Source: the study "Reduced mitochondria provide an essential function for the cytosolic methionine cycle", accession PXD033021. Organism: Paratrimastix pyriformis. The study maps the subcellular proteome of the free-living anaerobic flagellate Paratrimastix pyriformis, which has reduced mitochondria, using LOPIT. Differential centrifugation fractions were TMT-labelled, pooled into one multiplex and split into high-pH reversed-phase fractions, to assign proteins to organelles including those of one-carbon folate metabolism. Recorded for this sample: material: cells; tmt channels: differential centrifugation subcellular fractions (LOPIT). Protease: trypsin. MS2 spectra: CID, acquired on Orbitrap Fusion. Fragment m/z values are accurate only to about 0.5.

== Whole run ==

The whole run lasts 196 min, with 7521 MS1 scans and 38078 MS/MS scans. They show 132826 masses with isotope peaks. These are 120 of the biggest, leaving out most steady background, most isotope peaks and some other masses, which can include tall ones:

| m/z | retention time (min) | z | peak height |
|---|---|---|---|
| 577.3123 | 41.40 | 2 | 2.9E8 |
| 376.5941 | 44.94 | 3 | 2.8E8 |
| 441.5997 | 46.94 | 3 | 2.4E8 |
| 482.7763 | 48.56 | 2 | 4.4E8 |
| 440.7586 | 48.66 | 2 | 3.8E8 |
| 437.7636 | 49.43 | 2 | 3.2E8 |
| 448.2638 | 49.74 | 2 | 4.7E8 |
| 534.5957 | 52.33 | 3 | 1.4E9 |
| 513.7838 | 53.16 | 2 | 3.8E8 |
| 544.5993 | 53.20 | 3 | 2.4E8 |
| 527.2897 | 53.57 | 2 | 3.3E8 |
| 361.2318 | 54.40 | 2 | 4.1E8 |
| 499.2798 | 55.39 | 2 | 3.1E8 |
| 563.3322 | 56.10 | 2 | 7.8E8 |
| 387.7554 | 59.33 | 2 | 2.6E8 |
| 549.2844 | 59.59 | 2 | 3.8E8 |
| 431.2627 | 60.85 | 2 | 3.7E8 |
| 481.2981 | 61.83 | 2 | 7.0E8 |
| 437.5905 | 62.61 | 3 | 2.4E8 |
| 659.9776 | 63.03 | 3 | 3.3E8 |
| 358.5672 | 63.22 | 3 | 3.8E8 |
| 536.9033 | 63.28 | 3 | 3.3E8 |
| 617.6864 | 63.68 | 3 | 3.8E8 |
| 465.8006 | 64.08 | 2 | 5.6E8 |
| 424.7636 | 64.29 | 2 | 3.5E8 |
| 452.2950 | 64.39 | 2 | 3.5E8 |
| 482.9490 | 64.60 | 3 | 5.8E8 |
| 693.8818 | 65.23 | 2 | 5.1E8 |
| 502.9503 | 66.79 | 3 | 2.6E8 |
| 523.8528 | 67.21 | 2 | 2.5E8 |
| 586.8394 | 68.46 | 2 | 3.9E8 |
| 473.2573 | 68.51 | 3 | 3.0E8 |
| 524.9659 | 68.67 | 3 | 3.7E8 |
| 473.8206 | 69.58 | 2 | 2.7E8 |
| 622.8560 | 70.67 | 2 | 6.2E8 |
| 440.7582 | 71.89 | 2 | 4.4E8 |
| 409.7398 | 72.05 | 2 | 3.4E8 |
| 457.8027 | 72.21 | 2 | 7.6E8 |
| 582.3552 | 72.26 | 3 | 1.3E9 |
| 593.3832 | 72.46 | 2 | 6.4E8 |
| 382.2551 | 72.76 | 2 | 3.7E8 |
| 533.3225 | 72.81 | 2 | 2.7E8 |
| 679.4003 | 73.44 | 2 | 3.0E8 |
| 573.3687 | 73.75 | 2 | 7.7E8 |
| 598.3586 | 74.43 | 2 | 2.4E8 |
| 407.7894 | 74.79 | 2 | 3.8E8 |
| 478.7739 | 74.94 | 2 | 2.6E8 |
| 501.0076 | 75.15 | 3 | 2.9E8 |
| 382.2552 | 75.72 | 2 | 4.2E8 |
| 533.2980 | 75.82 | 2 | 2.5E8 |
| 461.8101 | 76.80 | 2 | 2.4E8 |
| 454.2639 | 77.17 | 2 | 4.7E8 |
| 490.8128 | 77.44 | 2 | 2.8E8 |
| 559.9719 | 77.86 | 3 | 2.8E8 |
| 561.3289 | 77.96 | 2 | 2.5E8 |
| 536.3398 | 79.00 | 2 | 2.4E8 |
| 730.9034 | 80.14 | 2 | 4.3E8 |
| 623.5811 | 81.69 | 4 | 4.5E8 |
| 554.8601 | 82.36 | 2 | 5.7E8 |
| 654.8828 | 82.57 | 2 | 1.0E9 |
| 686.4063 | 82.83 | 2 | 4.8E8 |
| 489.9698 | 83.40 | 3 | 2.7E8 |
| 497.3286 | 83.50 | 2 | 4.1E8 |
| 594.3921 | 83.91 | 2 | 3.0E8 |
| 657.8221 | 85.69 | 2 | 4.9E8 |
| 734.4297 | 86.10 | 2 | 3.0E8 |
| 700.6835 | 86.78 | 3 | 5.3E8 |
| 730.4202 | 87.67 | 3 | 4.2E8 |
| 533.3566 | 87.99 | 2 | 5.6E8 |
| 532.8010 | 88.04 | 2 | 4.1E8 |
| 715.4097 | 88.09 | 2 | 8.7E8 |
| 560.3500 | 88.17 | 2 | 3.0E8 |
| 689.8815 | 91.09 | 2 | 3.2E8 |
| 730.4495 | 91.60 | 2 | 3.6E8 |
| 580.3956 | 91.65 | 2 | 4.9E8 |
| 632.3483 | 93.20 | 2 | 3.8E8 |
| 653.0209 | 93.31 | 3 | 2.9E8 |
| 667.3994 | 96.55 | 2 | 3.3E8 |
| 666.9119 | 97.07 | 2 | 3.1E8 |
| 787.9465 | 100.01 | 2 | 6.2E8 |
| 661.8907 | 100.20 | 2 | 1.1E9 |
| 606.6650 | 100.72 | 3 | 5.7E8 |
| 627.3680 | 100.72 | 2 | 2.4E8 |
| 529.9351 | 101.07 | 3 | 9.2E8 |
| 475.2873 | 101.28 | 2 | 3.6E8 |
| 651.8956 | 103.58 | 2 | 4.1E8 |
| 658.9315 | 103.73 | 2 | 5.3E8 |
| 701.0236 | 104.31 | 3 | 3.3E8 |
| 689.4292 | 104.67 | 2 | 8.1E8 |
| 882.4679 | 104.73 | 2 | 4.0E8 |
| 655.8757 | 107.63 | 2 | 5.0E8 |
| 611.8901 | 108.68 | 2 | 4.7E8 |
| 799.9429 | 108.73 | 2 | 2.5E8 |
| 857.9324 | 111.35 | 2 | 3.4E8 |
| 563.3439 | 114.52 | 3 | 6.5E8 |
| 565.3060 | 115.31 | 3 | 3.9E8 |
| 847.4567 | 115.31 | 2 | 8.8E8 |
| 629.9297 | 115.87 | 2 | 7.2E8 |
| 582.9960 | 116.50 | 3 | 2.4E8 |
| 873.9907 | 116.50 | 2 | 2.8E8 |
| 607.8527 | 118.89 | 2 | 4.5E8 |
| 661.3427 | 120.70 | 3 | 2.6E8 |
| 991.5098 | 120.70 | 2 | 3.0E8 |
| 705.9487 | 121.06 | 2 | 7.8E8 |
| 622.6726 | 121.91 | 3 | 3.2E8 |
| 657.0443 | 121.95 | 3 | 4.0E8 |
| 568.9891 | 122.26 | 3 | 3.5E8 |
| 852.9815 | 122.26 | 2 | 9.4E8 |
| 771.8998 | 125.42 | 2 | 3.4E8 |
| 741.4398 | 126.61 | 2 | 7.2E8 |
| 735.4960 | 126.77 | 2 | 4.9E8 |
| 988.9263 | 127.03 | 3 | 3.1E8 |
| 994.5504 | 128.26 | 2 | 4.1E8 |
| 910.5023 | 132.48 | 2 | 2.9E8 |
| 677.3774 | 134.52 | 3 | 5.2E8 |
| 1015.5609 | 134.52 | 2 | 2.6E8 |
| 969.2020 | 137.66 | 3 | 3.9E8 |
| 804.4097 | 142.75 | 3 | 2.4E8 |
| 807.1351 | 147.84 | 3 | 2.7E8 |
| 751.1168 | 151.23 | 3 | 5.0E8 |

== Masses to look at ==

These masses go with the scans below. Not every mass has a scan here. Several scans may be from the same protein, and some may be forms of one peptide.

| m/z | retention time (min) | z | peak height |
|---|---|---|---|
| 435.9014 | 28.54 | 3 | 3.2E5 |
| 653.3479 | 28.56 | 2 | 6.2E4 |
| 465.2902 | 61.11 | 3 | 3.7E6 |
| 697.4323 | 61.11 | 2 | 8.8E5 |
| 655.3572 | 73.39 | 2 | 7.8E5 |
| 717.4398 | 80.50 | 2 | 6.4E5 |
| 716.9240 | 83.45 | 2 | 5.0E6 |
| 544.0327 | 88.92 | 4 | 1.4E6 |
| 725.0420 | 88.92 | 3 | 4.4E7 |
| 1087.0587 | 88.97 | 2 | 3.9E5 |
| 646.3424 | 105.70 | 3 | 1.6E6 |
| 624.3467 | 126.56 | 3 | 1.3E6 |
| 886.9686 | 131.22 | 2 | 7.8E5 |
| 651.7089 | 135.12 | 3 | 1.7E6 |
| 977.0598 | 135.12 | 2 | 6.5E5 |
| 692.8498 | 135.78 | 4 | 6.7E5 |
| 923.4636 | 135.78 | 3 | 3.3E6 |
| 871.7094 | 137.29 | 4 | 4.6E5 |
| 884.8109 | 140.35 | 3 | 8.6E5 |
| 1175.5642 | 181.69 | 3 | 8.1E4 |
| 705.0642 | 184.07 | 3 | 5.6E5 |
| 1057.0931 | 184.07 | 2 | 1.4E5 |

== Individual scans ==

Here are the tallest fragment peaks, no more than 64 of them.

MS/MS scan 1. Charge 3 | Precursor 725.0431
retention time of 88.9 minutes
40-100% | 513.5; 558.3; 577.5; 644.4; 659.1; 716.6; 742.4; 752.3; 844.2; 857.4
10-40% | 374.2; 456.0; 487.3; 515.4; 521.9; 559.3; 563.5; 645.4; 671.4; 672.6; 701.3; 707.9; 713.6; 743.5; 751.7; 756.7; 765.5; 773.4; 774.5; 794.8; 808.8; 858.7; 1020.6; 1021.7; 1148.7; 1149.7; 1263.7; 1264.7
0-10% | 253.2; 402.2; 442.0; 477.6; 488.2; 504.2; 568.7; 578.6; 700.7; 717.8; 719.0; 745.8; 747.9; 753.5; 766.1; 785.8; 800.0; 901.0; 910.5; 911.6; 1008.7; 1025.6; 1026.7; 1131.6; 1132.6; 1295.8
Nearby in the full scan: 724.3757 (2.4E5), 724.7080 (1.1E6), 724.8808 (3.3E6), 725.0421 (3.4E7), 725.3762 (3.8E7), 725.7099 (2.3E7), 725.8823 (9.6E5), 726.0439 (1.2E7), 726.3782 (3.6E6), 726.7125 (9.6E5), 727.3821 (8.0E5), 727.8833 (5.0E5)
Explained peaks:
374.2 → y3
402.2 → b2
456.0 → b6²⁺
487.3 → y4
488.2 → y4 iso1
513.5 → b7²⁺
515.4 → b3
558.3 → y5
559.3 → y5 iso1
577.5 → b8²⁺
644.4 → b4
645.4 → b4 iso1
659.1 → b9²⁺
671.4 → y6
672.6 → y6 iso1
701.3 → y12²⁺
716.6 → b10²⁺
719.0 → precursor-H2O³⁺
742.4 → y7
743.5 → y7 iso1
752.3 → b11²⁺
765.5 → y13²⁺
773.4 → b5
774.5 → b5 iso1
808.8 → b12²⁺
844.2 → b13²⁺
857.4 → y8
910.5 → b6
1020.6 → y9
1021.7 → y9 iso1
1025.6 → b7
1026.7 → b7 iso1
1131.6 → y10-NH3
1132.6 → y10-NH3 iso1
1148.7 → y10
1263.7 → y11
1264.7 → y11 iso1
Ranking:
#1 (+229.16)-TALEEHDQYDAIALAQR: 99%
From: Clathrin heavy chain (PAPYR_10260, A0ABQ8U846)

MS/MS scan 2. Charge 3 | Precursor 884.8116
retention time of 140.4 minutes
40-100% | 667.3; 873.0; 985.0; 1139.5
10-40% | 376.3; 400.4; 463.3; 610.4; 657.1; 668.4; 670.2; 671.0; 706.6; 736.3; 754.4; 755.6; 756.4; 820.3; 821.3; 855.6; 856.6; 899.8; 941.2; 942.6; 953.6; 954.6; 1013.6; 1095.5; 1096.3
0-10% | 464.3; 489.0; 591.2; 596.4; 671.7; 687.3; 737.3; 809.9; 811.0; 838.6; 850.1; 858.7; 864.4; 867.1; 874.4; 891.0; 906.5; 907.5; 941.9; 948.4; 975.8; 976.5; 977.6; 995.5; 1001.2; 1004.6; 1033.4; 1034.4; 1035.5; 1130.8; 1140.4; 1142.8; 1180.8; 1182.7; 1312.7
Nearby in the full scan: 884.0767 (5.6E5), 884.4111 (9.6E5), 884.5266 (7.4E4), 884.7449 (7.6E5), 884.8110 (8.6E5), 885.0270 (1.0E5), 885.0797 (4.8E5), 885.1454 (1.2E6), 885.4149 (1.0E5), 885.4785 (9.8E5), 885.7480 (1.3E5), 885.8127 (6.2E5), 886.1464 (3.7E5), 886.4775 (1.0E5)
Explained peaks:
376.3 → y1
400.4 → b2
463.3 → y2
464.3 → y2 iso1
596.4 → b4
610.4 → y3
657.1 → b11²⁺
667.3 → y4
668.4 → y4 iso1
671.0 → y11²⁺
706.6 → b12²⁺
736.3 → y12²⁺ or y5-H2O
754.4 → y5
820.3 → b14²⁺
855.6 → y6
899.8 → b16²⁺
941.2 → b17-H2O²⁺
942.6 → y7
953.6 → b8
954.6 → b8 iso1
1013.6 → y8
1095.5 → b20²⁺
1139.5 → b21²⁺
1142.8 → y9
1312.7 → b11
Ranking:
#1 (+229.16)-AVPVANTAPMMVVEASTSGFSK(+229.16): 99%
From: CYRIA/CYRIB Rac1 binding domain-containing protein (PAPYR_10891, A0ABQ8UC67)

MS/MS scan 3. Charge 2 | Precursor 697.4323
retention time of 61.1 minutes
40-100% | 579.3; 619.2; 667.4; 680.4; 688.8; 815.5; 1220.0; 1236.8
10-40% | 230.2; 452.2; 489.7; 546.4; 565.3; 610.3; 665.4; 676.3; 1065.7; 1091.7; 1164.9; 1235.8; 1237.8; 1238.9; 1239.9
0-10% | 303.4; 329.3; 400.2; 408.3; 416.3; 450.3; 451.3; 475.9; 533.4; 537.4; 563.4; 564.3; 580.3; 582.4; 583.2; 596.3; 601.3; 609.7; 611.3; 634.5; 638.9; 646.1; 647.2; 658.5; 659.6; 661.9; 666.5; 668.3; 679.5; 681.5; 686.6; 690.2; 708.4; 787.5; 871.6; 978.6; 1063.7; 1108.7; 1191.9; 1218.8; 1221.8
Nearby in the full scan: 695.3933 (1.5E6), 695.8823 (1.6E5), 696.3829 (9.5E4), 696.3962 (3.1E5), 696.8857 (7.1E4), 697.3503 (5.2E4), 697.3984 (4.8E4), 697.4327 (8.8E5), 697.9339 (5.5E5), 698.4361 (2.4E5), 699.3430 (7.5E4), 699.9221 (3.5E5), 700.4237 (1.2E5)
Explained peaks:
329.3 → b1
416.3 → y3
533.4 → y6²⁺
546.4 → b5²⁺
579.3 → y4
580.3 → y4 iso1
610.3 → b6²⁺
658.5 → a2
686.6 → b2
688.8 → precursor-H2O²⁺
708.4 → y5
787.5 → a3
815.5 → b3
978.6 → b4
1063.7 → a5
1065.7 → y6
1091.7 → b5
1191.9 → a6
Ranking:
#1 (+229.16)-VK(+229.16)EYIQR: 99%
From: Clathrin heavy chain (PAPYR_10260, A0ABQ8U846)

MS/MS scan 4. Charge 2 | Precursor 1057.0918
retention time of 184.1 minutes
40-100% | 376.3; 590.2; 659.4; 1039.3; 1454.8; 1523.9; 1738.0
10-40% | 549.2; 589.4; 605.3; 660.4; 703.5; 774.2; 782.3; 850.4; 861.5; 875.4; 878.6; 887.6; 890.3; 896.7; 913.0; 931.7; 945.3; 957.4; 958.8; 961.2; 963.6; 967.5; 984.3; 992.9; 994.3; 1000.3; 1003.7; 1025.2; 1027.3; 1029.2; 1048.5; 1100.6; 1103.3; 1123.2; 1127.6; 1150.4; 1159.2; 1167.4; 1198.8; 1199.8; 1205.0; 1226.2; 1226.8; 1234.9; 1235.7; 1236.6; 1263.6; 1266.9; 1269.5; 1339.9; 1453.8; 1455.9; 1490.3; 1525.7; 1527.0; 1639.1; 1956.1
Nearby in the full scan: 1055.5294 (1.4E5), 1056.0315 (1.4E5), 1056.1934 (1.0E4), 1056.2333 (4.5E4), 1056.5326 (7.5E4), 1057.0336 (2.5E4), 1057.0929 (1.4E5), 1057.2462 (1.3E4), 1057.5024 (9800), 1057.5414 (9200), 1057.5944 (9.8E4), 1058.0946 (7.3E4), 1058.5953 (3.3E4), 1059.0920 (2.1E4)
Explained peaks:
376.3 → y1
590.2 → b3
659.4 → y4
660.4 → y4 iso1
703.5 → b4
850.4 → b5
887.6 → y6
1100.6 → y8
1127.6 → b7
1226.8 → b8
1263.6 → y9
1339.9 → b9
1454.8 → b10
1455.9 → b10 iso1
1523.9 → y11
1525.7 → b11
1639.1 → y12
1738.0 → b13
Ranking:
#1 (+229.16)-MNDIFYNVIDALVK(+229.16): 99%
From: CYRIA/CYRIB Rac1 binding domain-containing protein (PAPYR_10891, A0ABQ8UC67)

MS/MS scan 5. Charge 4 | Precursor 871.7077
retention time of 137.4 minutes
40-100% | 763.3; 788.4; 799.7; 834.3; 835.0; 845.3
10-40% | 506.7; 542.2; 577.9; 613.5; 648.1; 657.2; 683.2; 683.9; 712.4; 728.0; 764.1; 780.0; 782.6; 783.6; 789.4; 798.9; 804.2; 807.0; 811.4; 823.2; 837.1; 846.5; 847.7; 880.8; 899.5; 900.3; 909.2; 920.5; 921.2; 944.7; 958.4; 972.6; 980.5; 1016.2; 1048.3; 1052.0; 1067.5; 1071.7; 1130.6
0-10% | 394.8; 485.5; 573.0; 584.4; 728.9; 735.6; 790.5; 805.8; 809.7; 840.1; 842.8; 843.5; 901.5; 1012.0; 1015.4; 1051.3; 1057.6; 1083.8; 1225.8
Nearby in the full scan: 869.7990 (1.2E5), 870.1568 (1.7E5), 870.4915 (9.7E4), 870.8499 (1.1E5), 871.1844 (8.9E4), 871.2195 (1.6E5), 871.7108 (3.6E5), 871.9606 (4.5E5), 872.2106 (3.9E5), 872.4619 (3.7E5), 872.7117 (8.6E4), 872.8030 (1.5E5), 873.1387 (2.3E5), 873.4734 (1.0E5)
Explained peaks:
394.8 → y7²⁺
577.9 → b12²⁺
584.4 → b4
712.4 → b6
728.0 → b16²⁺
788.4 → y7
789.4 → y7 iso1
811.4 → b7
834.3 → b19²⁺
845.3 → y8
846.5 → y8 iso1
909.2 → y19²⁺
920.5 → b21²⁺
944.7 → y20²⁺
958.4 → y9
1015.4 → y22²⁺
1051.3 → y23²⁺
1057.6 → y10
1225.8 → b13
Ranking:
#1 (+229.16)-ALAVGAVSGGAAASAAAAAATDSVTGGAVLGPSC(+57.02)TAPR: 90%
From: CYRIA/CYRIB Rac1 binding domain-containing protein (PAPYR_10891, A0ABQ8UC67)

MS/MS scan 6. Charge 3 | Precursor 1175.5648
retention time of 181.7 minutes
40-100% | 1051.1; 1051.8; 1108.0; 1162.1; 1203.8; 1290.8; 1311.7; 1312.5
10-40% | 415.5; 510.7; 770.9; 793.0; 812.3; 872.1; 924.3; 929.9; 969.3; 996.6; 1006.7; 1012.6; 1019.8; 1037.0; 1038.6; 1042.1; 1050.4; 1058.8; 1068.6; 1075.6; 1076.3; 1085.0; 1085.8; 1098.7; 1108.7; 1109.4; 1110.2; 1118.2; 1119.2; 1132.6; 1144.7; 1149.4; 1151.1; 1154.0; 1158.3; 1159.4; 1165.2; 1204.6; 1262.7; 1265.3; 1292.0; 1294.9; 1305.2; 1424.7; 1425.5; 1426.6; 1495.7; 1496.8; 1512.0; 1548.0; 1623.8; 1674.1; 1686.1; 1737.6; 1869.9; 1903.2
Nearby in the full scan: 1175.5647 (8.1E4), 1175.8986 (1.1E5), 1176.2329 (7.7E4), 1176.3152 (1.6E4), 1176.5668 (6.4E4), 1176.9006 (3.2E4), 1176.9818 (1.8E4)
Explained peaks:
996.6 → y8
1006.7 → b17-H2O²⁺
1012.6 → y18²⁺
1019.8 → b7
1051.1 → b18²⁺
1098.7 → b19-H2O²⁺
1108.0 → b19²⁺
1118.2 → y20²⁺
1132.6 → b8
1203.8 → b9
1265.3 → b22²⁺
1290.8 → b10
1292.0 → b10 iso1
1311.7 → y11
1312.5 → y11 iso1
1424.7 → y12
1495.7 → y13
1512.0 → b26²⁺
1623.8 → y14
1674.1 → b14
Ranking:
#1 (+229.16)-LADLDDFIASPNTADLQAIGEEC(+57.02)FGEALYH: 90%
From: Clathrin heavy chain (PAPYR_10260, A0ABQ8U846)

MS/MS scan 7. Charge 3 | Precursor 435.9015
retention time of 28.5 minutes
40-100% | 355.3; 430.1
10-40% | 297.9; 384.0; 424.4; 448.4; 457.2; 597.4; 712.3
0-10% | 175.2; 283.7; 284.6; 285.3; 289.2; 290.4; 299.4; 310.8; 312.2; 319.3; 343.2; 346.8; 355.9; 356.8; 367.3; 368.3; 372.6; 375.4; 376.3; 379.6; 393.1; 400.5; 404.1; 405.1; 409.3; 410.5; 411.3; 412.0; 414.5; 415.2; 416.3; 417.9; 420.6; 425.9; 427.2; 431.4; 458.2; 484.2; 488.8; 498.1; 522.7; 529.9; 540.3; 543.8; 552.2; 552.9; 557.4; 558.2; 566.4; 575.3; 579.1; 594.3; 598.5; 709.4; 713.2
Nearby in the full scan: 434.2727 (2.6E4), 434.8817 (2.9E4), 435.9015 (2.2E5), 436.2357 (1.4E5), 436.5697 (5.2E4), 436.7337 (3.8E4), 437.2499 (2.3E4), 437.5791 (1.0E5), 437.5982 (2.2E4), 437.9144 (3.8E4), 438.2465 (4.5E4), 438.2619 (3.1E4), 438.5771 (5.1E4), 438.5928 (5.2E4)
Explained peaks:
297.9 → b3²⁺
312.2 → y2
343.2 → b1
355.3 → b4²⁺
356.8 → y6²⁺
384.0 → b5²⁺
411.3 → y3
430.1 → precursor-H2O³⁺
448.4 → b6²⁺
457.2 → b2
458.2 → b2 iso1
540.3 → y4
594.3 → b3
597.4 → y5
598.5 → y5 iso1
709.4 → b4
712.3 → y6
713.2 → y6 iso1
Ranking:
#1 (+229.16)-INHDGEVHR: 99%
From: Histone-binding protein RBBP7 (PAPYR_9920, A0ABQ8U756)

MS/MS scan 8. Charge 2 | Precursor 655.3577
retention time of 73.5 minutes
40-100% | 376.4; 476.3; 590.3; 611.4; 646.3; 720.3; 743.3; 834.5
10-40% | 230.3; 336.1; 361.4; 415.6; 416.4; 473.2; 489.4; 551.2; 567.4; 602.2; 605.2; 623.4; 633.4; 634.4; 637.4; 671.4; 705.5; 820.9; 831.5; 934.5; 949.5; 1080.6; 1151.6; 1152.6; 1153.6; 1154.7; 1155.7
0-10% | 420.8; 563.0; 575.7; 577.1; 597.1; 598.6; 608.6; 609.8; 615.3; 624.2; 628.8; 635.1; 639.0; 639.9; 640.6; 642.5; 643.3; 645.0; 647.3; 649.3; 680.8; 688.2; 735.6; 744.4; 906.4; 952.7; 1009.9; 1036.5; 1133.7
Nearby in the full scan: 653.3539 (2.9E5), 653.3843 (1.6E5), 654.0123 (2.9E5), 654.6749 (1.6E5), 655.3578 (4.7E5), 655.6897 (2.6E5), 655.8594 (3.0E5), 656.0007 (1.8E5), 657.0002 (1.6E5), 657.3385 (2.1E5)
Explained peaks:
361.4 → b1
376.4 → y1
476.3 → b2
489.4 → y2
577.1 → a3
590.3 → y3
605.2 → b3
646.3 → precursor-H2O²⁺
688.2 → y4-NH3
705.5 → y4
720.3 → b4
834.5 → y5
906.4 → a6
934.5 → b6
949.5 → y6
Ranking:
#1 (+229.16)-MDEDTIK(+229.16): 99%
From: Developmentally-regulated G-protein 3 (PAPYR_10559, A0ABQ8U8H5)

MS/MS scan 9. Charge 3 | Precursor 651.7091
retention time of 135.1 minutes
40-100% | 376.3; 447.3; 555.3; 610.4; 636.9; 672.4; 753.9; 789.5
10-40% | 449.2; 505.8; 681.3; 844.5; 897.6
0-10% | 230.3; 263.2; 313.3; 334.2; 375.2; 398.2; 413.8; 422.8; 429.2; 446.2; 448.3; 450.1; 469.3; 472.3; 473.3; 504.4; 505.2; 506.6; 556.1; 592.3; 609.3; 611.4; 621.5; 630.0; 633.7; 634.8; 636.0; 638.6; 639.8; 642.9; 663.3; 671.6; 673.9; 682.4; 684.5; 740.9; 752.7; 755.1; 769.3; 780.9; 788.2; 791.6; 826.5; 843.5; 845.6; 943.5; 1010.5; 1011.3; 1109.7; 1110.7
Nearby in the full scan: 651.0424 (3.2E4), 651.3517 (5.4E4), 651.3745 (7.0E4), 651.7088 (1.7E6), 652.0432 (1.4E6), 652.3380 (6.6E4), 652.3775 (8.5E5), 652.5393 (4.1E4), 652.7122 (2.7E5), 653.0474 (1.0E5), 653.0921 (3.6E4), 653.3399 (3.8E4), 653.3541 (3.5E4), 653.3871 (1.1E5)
Explained peaks:
376.3 → y1
422.8 → y5²⁺
429.2 → y2-H2O
447.3 → y2
448.3 → y2 iso1
449.2 → b7²⁺
472.3 → y6²⁺
505.8 → b8²⁺
555.3 → b3 or b9²⁺
592.3 → y3-H2O
610.4 → y3
611.4 → y3 iso1
636.9 → b10²⁺
672.4 → b11²⁺
681.3 → y4
682.4 → y4 iso1
753.9 → b12²⁺
789.5 → b13²⁺
844.5 → y5
845.6 → y5 iso1
897.6 → b7
943.5 → y6
1010.5 → b8
1109.7 → b9
1110.7 → b9 iso1
Ranking:
#1 (+229.16)-DPIVDGALVYAYAK(+229.16): 99%
From: Clathrin heavy chain (PAPYR_10260, A0ABQ8U846)

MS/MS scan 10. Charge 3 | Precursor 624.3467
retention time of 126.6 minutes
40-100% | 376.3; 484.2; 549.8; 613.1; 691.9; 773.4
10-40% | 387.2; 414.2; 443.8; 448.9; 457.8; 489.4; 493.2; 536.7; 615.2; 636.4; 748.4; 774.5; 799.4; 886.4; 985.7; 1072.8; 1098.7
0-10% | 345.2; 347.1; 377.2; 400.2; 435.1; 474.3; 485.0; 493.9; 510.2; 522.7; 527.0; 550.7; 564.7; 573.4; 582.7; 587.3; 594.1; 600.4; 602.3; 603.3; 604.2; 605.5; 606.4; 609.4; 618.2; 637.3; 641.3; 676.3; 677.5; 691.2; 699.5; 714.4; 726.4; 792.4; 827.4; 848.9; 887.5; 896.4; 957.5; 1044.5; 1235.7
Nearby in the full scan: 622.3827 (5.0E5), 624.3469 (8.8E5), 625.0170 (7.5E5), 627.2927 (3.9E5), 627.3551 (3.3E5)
Explained peaks:
345.2 → y3
387.2 → y7²⁺
414.2 → b2
443.8 → y8²⁺
457.8 → b7²⁺
474.3 → y4
484.2 → b8-H2O²⁺
493.2 → b8²⁺
522.7 → y10²⁺
549.8 → b9²⁺
587.3 → y5-H2O
600.4 → b4
605.5 → y5
636.4 → y12²⁺
676.3 → y6
691.9 → y13-H2O²⁺
699.5 → b12²⁺
714.4 → b5
773.4 → y7
774.5 → y7 iso1
792.4 → b14²⁺
799.4 → a6
827.4 → b6
848.9 → b15²⁺
886.4 → y8
887.5 → y8 iso1
896.4 → b7-H2O
957.5 → y9
985.7 → b8
1044.5 → y10
1098.7 → b9
Ranking:
#1 (+229.16)-LAGENLSALPAMEGLR: 99%
From: Exocyst complex component Sec8 (PAPYR_999, A0ABQ8UZY6)

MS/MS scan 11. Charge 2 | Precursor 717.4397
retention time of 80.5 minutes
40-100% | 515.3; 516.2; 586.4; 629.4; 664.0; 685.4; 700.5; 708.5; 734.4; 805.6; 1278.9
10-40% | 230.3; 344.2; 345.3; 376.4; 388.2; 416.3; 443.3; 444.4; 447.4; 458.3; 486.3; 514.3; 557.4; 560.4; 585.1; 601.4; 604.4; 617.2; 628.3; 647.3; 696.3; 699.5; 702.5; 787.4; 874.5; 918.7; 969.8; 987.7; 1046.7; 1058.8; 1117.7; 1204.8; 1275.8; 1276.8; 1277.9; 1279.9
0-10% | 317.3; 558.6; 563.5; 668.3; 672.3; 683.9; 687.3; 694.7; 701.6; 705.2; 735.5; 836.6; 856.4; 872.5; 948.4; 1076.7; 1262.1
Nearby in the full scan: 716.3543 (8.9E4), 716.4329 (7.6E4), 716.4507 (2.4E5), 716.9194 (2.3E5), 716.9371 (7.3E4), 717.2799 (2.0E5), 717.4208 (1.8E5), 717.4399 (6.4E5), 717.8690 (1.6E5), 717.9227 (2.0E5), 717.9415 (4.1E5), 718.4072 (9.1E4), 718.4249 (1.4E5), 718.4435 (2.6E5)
Explained peaks:
317.3 → b1
376.4 → y1
388.2 → b2
447.4 → y2
560.4 → y3
601.4 → a4
629.4 → b4
647.3 → y4
700.5 → b5
701.6 → b5 iso1
708.5 → precursor-H2O²⁺
734.4 → y5
735.5 → y5 iso1
787.4 → b6
805.6 → y6
856.4 → b7-H2O
874.5 → b7
918.7 → y7
987.7 → b8
1046.7 → y8
1058.8 → b9
1117.7 → y9
Ranking:
#1 (+229.16)-SAQLASSLAK(+229.16): 99%
From: Exocyst complex component Sec8 (PAPYR_999, A0ABQ8UZY6)

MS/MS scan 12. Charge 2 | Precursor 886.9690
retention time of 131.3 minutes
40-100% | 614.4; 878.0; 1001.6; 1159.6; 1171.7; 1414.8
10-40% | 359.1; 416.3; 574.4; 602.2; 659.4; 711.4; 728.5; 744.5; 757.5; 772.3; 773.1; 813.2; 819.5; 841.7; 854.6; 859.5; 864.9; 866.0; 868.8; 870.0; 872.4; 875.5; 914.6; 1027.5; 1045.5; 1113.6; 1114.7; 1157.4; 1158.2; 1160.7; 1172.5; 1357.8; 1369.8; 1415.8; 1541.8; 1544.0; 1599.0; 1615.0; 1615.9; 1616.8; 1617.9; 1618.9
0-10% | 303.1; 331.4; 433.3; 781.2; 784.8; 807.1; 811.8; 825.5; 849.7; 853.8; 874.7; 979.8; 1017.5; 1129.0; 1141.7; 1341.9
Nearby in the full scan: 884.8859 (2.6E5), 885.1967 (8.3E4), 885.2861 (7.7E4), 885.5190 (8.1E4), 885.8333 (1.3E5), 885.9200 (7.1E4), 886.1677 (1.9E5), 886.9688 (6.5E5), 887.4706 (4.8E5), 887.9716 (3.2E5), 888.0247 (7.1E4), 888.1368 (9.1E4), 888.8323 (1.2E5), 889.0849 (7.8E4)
Explained peaks:
303.1 → y3
331.4 → a1
359.1 → b1
416.3 → b2
574.4 → a3
602.2 → b3
614.4 → y6
659.4 → b4
711.4 → y7-NH3
728.5 → y7
744.5 → a5
772.3 → b5
859.5 → b6
878.0 → precursor-H2O²⁺
914.6 → y8
1001.6 → y9
1027.5 → b7-H2O
1045.5 → b7
1114.7 → y10
1159.6 → b8
1160.7 → b8 iso1
1171.7 → y11
1172.5 → y11 iso1
1357.8 → y12
1369.8 → b10
1414.8 → y13
1415.8 → y13 iso1
1541.8 → b12
1599.0 → b13
Ranking:
#1 (+229.16)-EGWGLSWNPITAGR: 99%
From: Histone-binding protein RBBP7 (PAPYR_9920, A0ABQ8U756)

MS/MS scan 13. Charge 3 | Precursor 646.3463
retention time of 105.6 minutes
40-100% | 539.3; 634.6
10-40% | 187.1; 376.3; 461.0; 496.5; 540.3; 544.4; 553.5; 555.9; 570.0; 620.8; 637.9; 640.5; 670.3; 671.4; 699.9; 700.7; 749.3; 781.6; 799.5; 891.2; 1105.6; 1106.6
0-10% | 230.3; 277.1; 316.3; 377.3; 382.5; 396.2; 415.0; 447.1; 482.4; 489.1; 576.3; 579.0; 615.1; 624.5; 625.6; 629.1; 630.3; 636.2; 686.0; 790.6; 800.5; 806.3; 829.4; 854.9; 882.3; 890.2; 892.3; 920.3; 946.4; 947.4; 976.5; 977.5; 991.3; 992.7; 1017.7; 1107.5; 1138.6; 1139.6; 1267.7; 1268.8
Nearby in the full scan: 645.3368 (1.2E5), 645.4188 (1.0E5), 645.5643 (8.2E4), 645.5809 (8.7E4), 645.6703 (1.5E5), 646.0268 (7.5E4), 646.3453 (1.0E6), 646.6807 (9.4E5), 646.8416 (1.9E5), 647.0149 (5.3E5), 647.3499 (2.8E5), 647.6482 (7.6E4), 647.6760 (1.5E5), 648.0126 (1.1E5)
Explained peaks:
376.3 → y1
377.3 → y1 iso1
461.0 → b5²⁺
482.4 → b2-NH3
496.5 → b6²⁺
539.3 → y2
540.3 → y2 iso1
570.0 → b7²⁺
625.6 → b8-H2O²⁺
634.6 → b8²⁺ or a3
640.5 → precursor-H2O³⁺
670.3 → y3
671.4 → y3 iso1
699.9 → b9²⁺
781.6 → b10²⁺
799.5 → y4
800.5 → y4 iso1
946.4 → y5
1017.7 → y6
1138.6 → b7
1139.6 → b7 iso1
1267.7 → b8
1268.8 → b8 iso1
Ranking:
#1 (+229.16)-RLYEEAFEMYK(+229.16): 99%
From: Clathrin heavy chain (PAPYR_10260, A0ABQ8U846)

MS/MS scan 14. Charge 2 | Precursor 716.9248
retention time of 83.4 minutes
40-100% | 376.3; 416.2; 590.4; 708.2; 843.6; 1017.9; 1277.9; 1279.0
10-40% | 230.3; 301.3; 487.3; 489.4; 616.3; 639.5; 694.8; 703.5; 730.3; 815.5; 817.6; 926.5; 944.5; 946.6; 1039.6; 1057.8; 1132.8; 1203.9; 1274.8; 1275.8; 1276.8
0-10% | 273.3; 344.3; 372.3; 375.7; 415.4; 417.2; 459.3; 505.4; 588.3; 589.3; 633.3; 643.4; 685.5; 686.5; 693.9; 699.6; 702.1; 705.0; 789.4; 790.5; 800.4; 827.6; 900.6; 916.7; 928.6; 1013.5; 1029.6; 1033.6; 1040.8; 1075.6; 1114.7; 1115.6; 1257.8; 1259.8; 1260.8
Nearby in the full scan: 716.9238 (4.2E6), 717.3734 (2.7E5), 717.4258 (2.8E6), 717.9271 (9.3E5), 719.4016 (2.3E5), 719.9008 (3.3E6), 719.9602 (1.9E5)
Explained peaks: none made
Ranking: none found

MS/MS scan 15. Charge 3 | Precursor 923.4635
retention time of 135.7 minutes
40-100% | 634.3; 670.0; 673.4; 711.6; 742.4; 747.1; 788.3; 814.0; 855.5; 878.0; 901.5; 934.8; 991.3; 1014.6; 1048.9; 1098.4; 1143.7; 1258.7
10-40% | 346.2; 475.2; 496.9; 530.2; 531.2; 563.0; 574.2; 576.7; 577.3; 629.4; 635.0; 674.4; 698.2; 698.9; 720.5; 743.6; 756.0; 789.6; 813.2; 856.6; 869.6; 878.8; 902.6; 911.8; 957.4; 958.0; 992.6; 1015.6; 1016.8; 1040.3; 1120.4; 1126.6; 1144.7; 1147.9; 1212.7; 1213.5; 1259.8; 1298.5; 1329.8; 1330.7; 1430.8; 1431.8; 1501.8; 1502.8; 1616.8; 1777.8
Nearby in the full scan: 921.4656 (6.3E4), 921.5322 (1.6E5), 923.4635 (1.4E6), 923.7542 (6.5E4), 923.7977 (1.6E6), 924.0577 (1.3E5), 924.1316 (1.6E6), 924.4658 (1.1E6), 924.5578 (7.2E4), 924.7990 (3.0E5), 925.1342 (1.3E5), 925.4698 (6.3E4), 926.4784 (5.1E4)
Explained peaks:
346.2 → y3
475.2 → y4
496.9 → b7²⁺
530.2 → b3
531.2 → b3 iso1
574.2 → y5
576.7 → b8²⁺
629.4 → b4
634.3 → b9²⁺
670.0 → b10²⁺
673.4 → y6
674.4 → y6 iso1
720.5 → b11²⁺
742.4 → b5
743.6 → b5 iso1
747.1 → y20³⁺ or b12-H2O²⁺
756.0 → b12²⁺
788.3 → y7
813.2 → b13²⁺
855.5 → b6
856.6 → b6 iso1
878.0 → b14²⁺
901.5 → y8
902.6 → y8 iso1
934.8 → b15²⁺
957.4 → y17²⁺
991.3 → b16²⁺
992.6 → b7
1014.6 → y9
1015.6 → y9 iso1
1048.9 → b17²⁺
1098.4 → b18²⁺
1120.4 → y20²⁺
1126.6 → y10-NH3
1143.7 → y10
1144.7 → y10 iso1
1147.9 → b19²⁺
1258.7 → y11
1259.8 → y11 iso1
1329.8 → y12
1330.7 → y12 iso1
1430.8 → y13
1431.8 → y13 iso1
1501.8 → y14
1502.8 → y14 iso1
1616.8 → y15
Ranking:
#1 (+229.16)-NADVILHC(+57.02)DATADELIDVVEGNR: 99%
From: Developmentally-regulated G-protein 3 (PAPYR_10559, A0ABQ8U8H5)

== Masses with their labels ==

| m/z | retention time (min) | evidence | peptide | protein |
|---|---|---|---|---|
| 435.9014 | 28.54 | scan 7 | (+229.16)-INHDGEVHR | Histone-binding protein RBBP7 (A0ABQ8U756) |
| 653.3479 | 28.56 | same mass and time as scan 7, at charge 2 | (+229.16)-INHDGEVHR | Histone-binding protein RBBP7 (A0ABQ8U756) |
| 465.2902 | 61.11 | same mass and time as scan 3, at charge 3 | (+229.16)-VK(+229.16)EYIQR | Clathrin heavy chain (A0ABQ8U846) |
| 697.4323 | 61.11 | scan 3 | (+229.16)-VK(+229.16)EYIQR | Clathrin heavy chain (A0ABQ8U846) |
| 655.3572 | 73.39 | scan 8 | (+229.16)-MDEDTIK(+229.16) | Developmentally-regulated G-protein 3 (A0ABQ8U8H5) |
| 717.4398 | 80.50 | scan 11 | (+229.16)-SAQLASSLAK(+229.16) | Exocyst complex component Sec8 (A0ABQ8UZY6) |
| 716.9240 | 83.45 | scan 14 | not assigned | - |
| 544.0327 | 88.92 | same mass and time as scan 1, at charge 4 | (+229.16)-TALEEHDQYDAIALAQR | Clathrin heavy chain (A0ABQ8U846) |
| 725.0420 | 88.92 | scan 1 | (+229.16)-TALEEHDQYDAIALAQR | Clathrin heavy chain (A0ABQ8U846) |
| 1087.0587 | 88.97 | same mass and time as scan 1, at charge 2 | (+229.16)-TALEEHDQYDAIALAQR | Clathrin heavy chain (A0ABQ8U846) |
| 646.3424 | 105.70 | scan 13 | (+229.16)-RLYEEAFEMYK(+229.16) | Clathrin heavy chain (A0ABQ8U846) |
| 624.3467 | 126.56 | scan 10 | (+229.16)-LAGENLSALPAMEGLR | Exocyst complex component Sec8 (A0ABQ8UZY6) |
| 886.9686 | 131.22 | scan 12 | (+229.16)-EGWGLSWNPITAGR | Histone-binding protein RBBP7 (A0ABQ8U756) |
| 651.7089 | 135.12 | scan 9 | (+229.16)-DPIVDGALVYAYAK(+229.16) | Clathrin heavy chain (A0ABQ8U846) |
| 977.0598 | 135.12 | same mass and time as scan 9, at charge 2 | (+229.16)-DPIVDGALVYAYAK(+229.16) | Clathrin heavy chain (A0ABQ8U846) |
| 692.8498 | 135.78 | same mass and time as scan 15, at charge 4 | (+229.16)-NADVILHC(+57.02)DATADELIDVVEGNR | Developmentally-regulated G-protein 3 (A0ABQ8U8H5) |
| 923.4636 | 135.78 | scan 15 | (+229.16)-NADVILHC(+57.02)DATADELIDVVEGNR | Developmentally-regulated G-protein 3 (A0ABQ8U8H5) |
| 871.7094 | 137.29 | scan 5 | (+229.16)-ALAVGAVSGGAAASAAAAAATDSVTGGAVLGPSC(+57.02)TAPR | CYRIA/CYRIB Rac1 binding domain-containing protein (A0ABQ8UC67) |
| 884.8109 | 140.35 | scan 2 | (+229.16)-AVPVANTAPMMVVEASTSGFSK(+229.16) | CYRIA/CYRIB Rac1 binding domain-containing protein (A0ABQ8UC67) |
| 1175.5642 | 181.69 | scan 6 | (+229.16)-LADLDDFIASPNTADLQAIGEEC(+57.02)FGEALYH | Clathrin heavy chain (A0ABQ8U846) |
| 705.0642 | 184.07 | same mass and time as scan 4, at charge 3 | (+229.16)-MNDIFYNVIDALVK(+229.16) | CYRIA/CYRIB Rac1 binding domain-containing protein (A0ABQ8UC67) |
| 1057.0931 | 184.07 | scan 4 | (+229.16)-MNDIFYNVIDALVK(+229.16) | CYRIA/CYRIB Rac1 binding domain-containing protein (A0ABQ8UC67) |

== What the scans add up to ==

- Scans 1, 3, 6, 9 and 13: 5 peptides of Clathrin heavy chain (PAPYR_10260, A0ABQ8U846). These scans cover residues 1034-1040, 1057-1067, 1174-1187, 1191-1220 and 1494-1510 of its 1696 residues.
- Scans 2, 4 and 5: 3 peptides of CYRIA/CYRIB Rac1 binding domain-containing protein (PAPYR_10891, A0ABQ8UC67). These scans cover residues 15-36, 123-136 and 261-298 of its 1400 residues.
- Scans 7 and 12: 2 peptides of Histone-binding protein RBBP7 (PAPYR_9920, A0ABQ8U756). These scans cover residues 103-111 and 160-173 of its 404 residues.
- Scans 8 and 15: 2 peptides of Developmentally-regulated G-protein 3 (PAPYR_10559, A0ABQ8U8H5). These scans cover residues 201-207 and 217-239 of its 369 residues.
- Scans 10 and 11: 2 peptides of Exocyst complex component Sec8 (PAPYR_999, A0ABQ8UZY6). These scans cover residues 255-270 and 398-407 of its 1409 residues.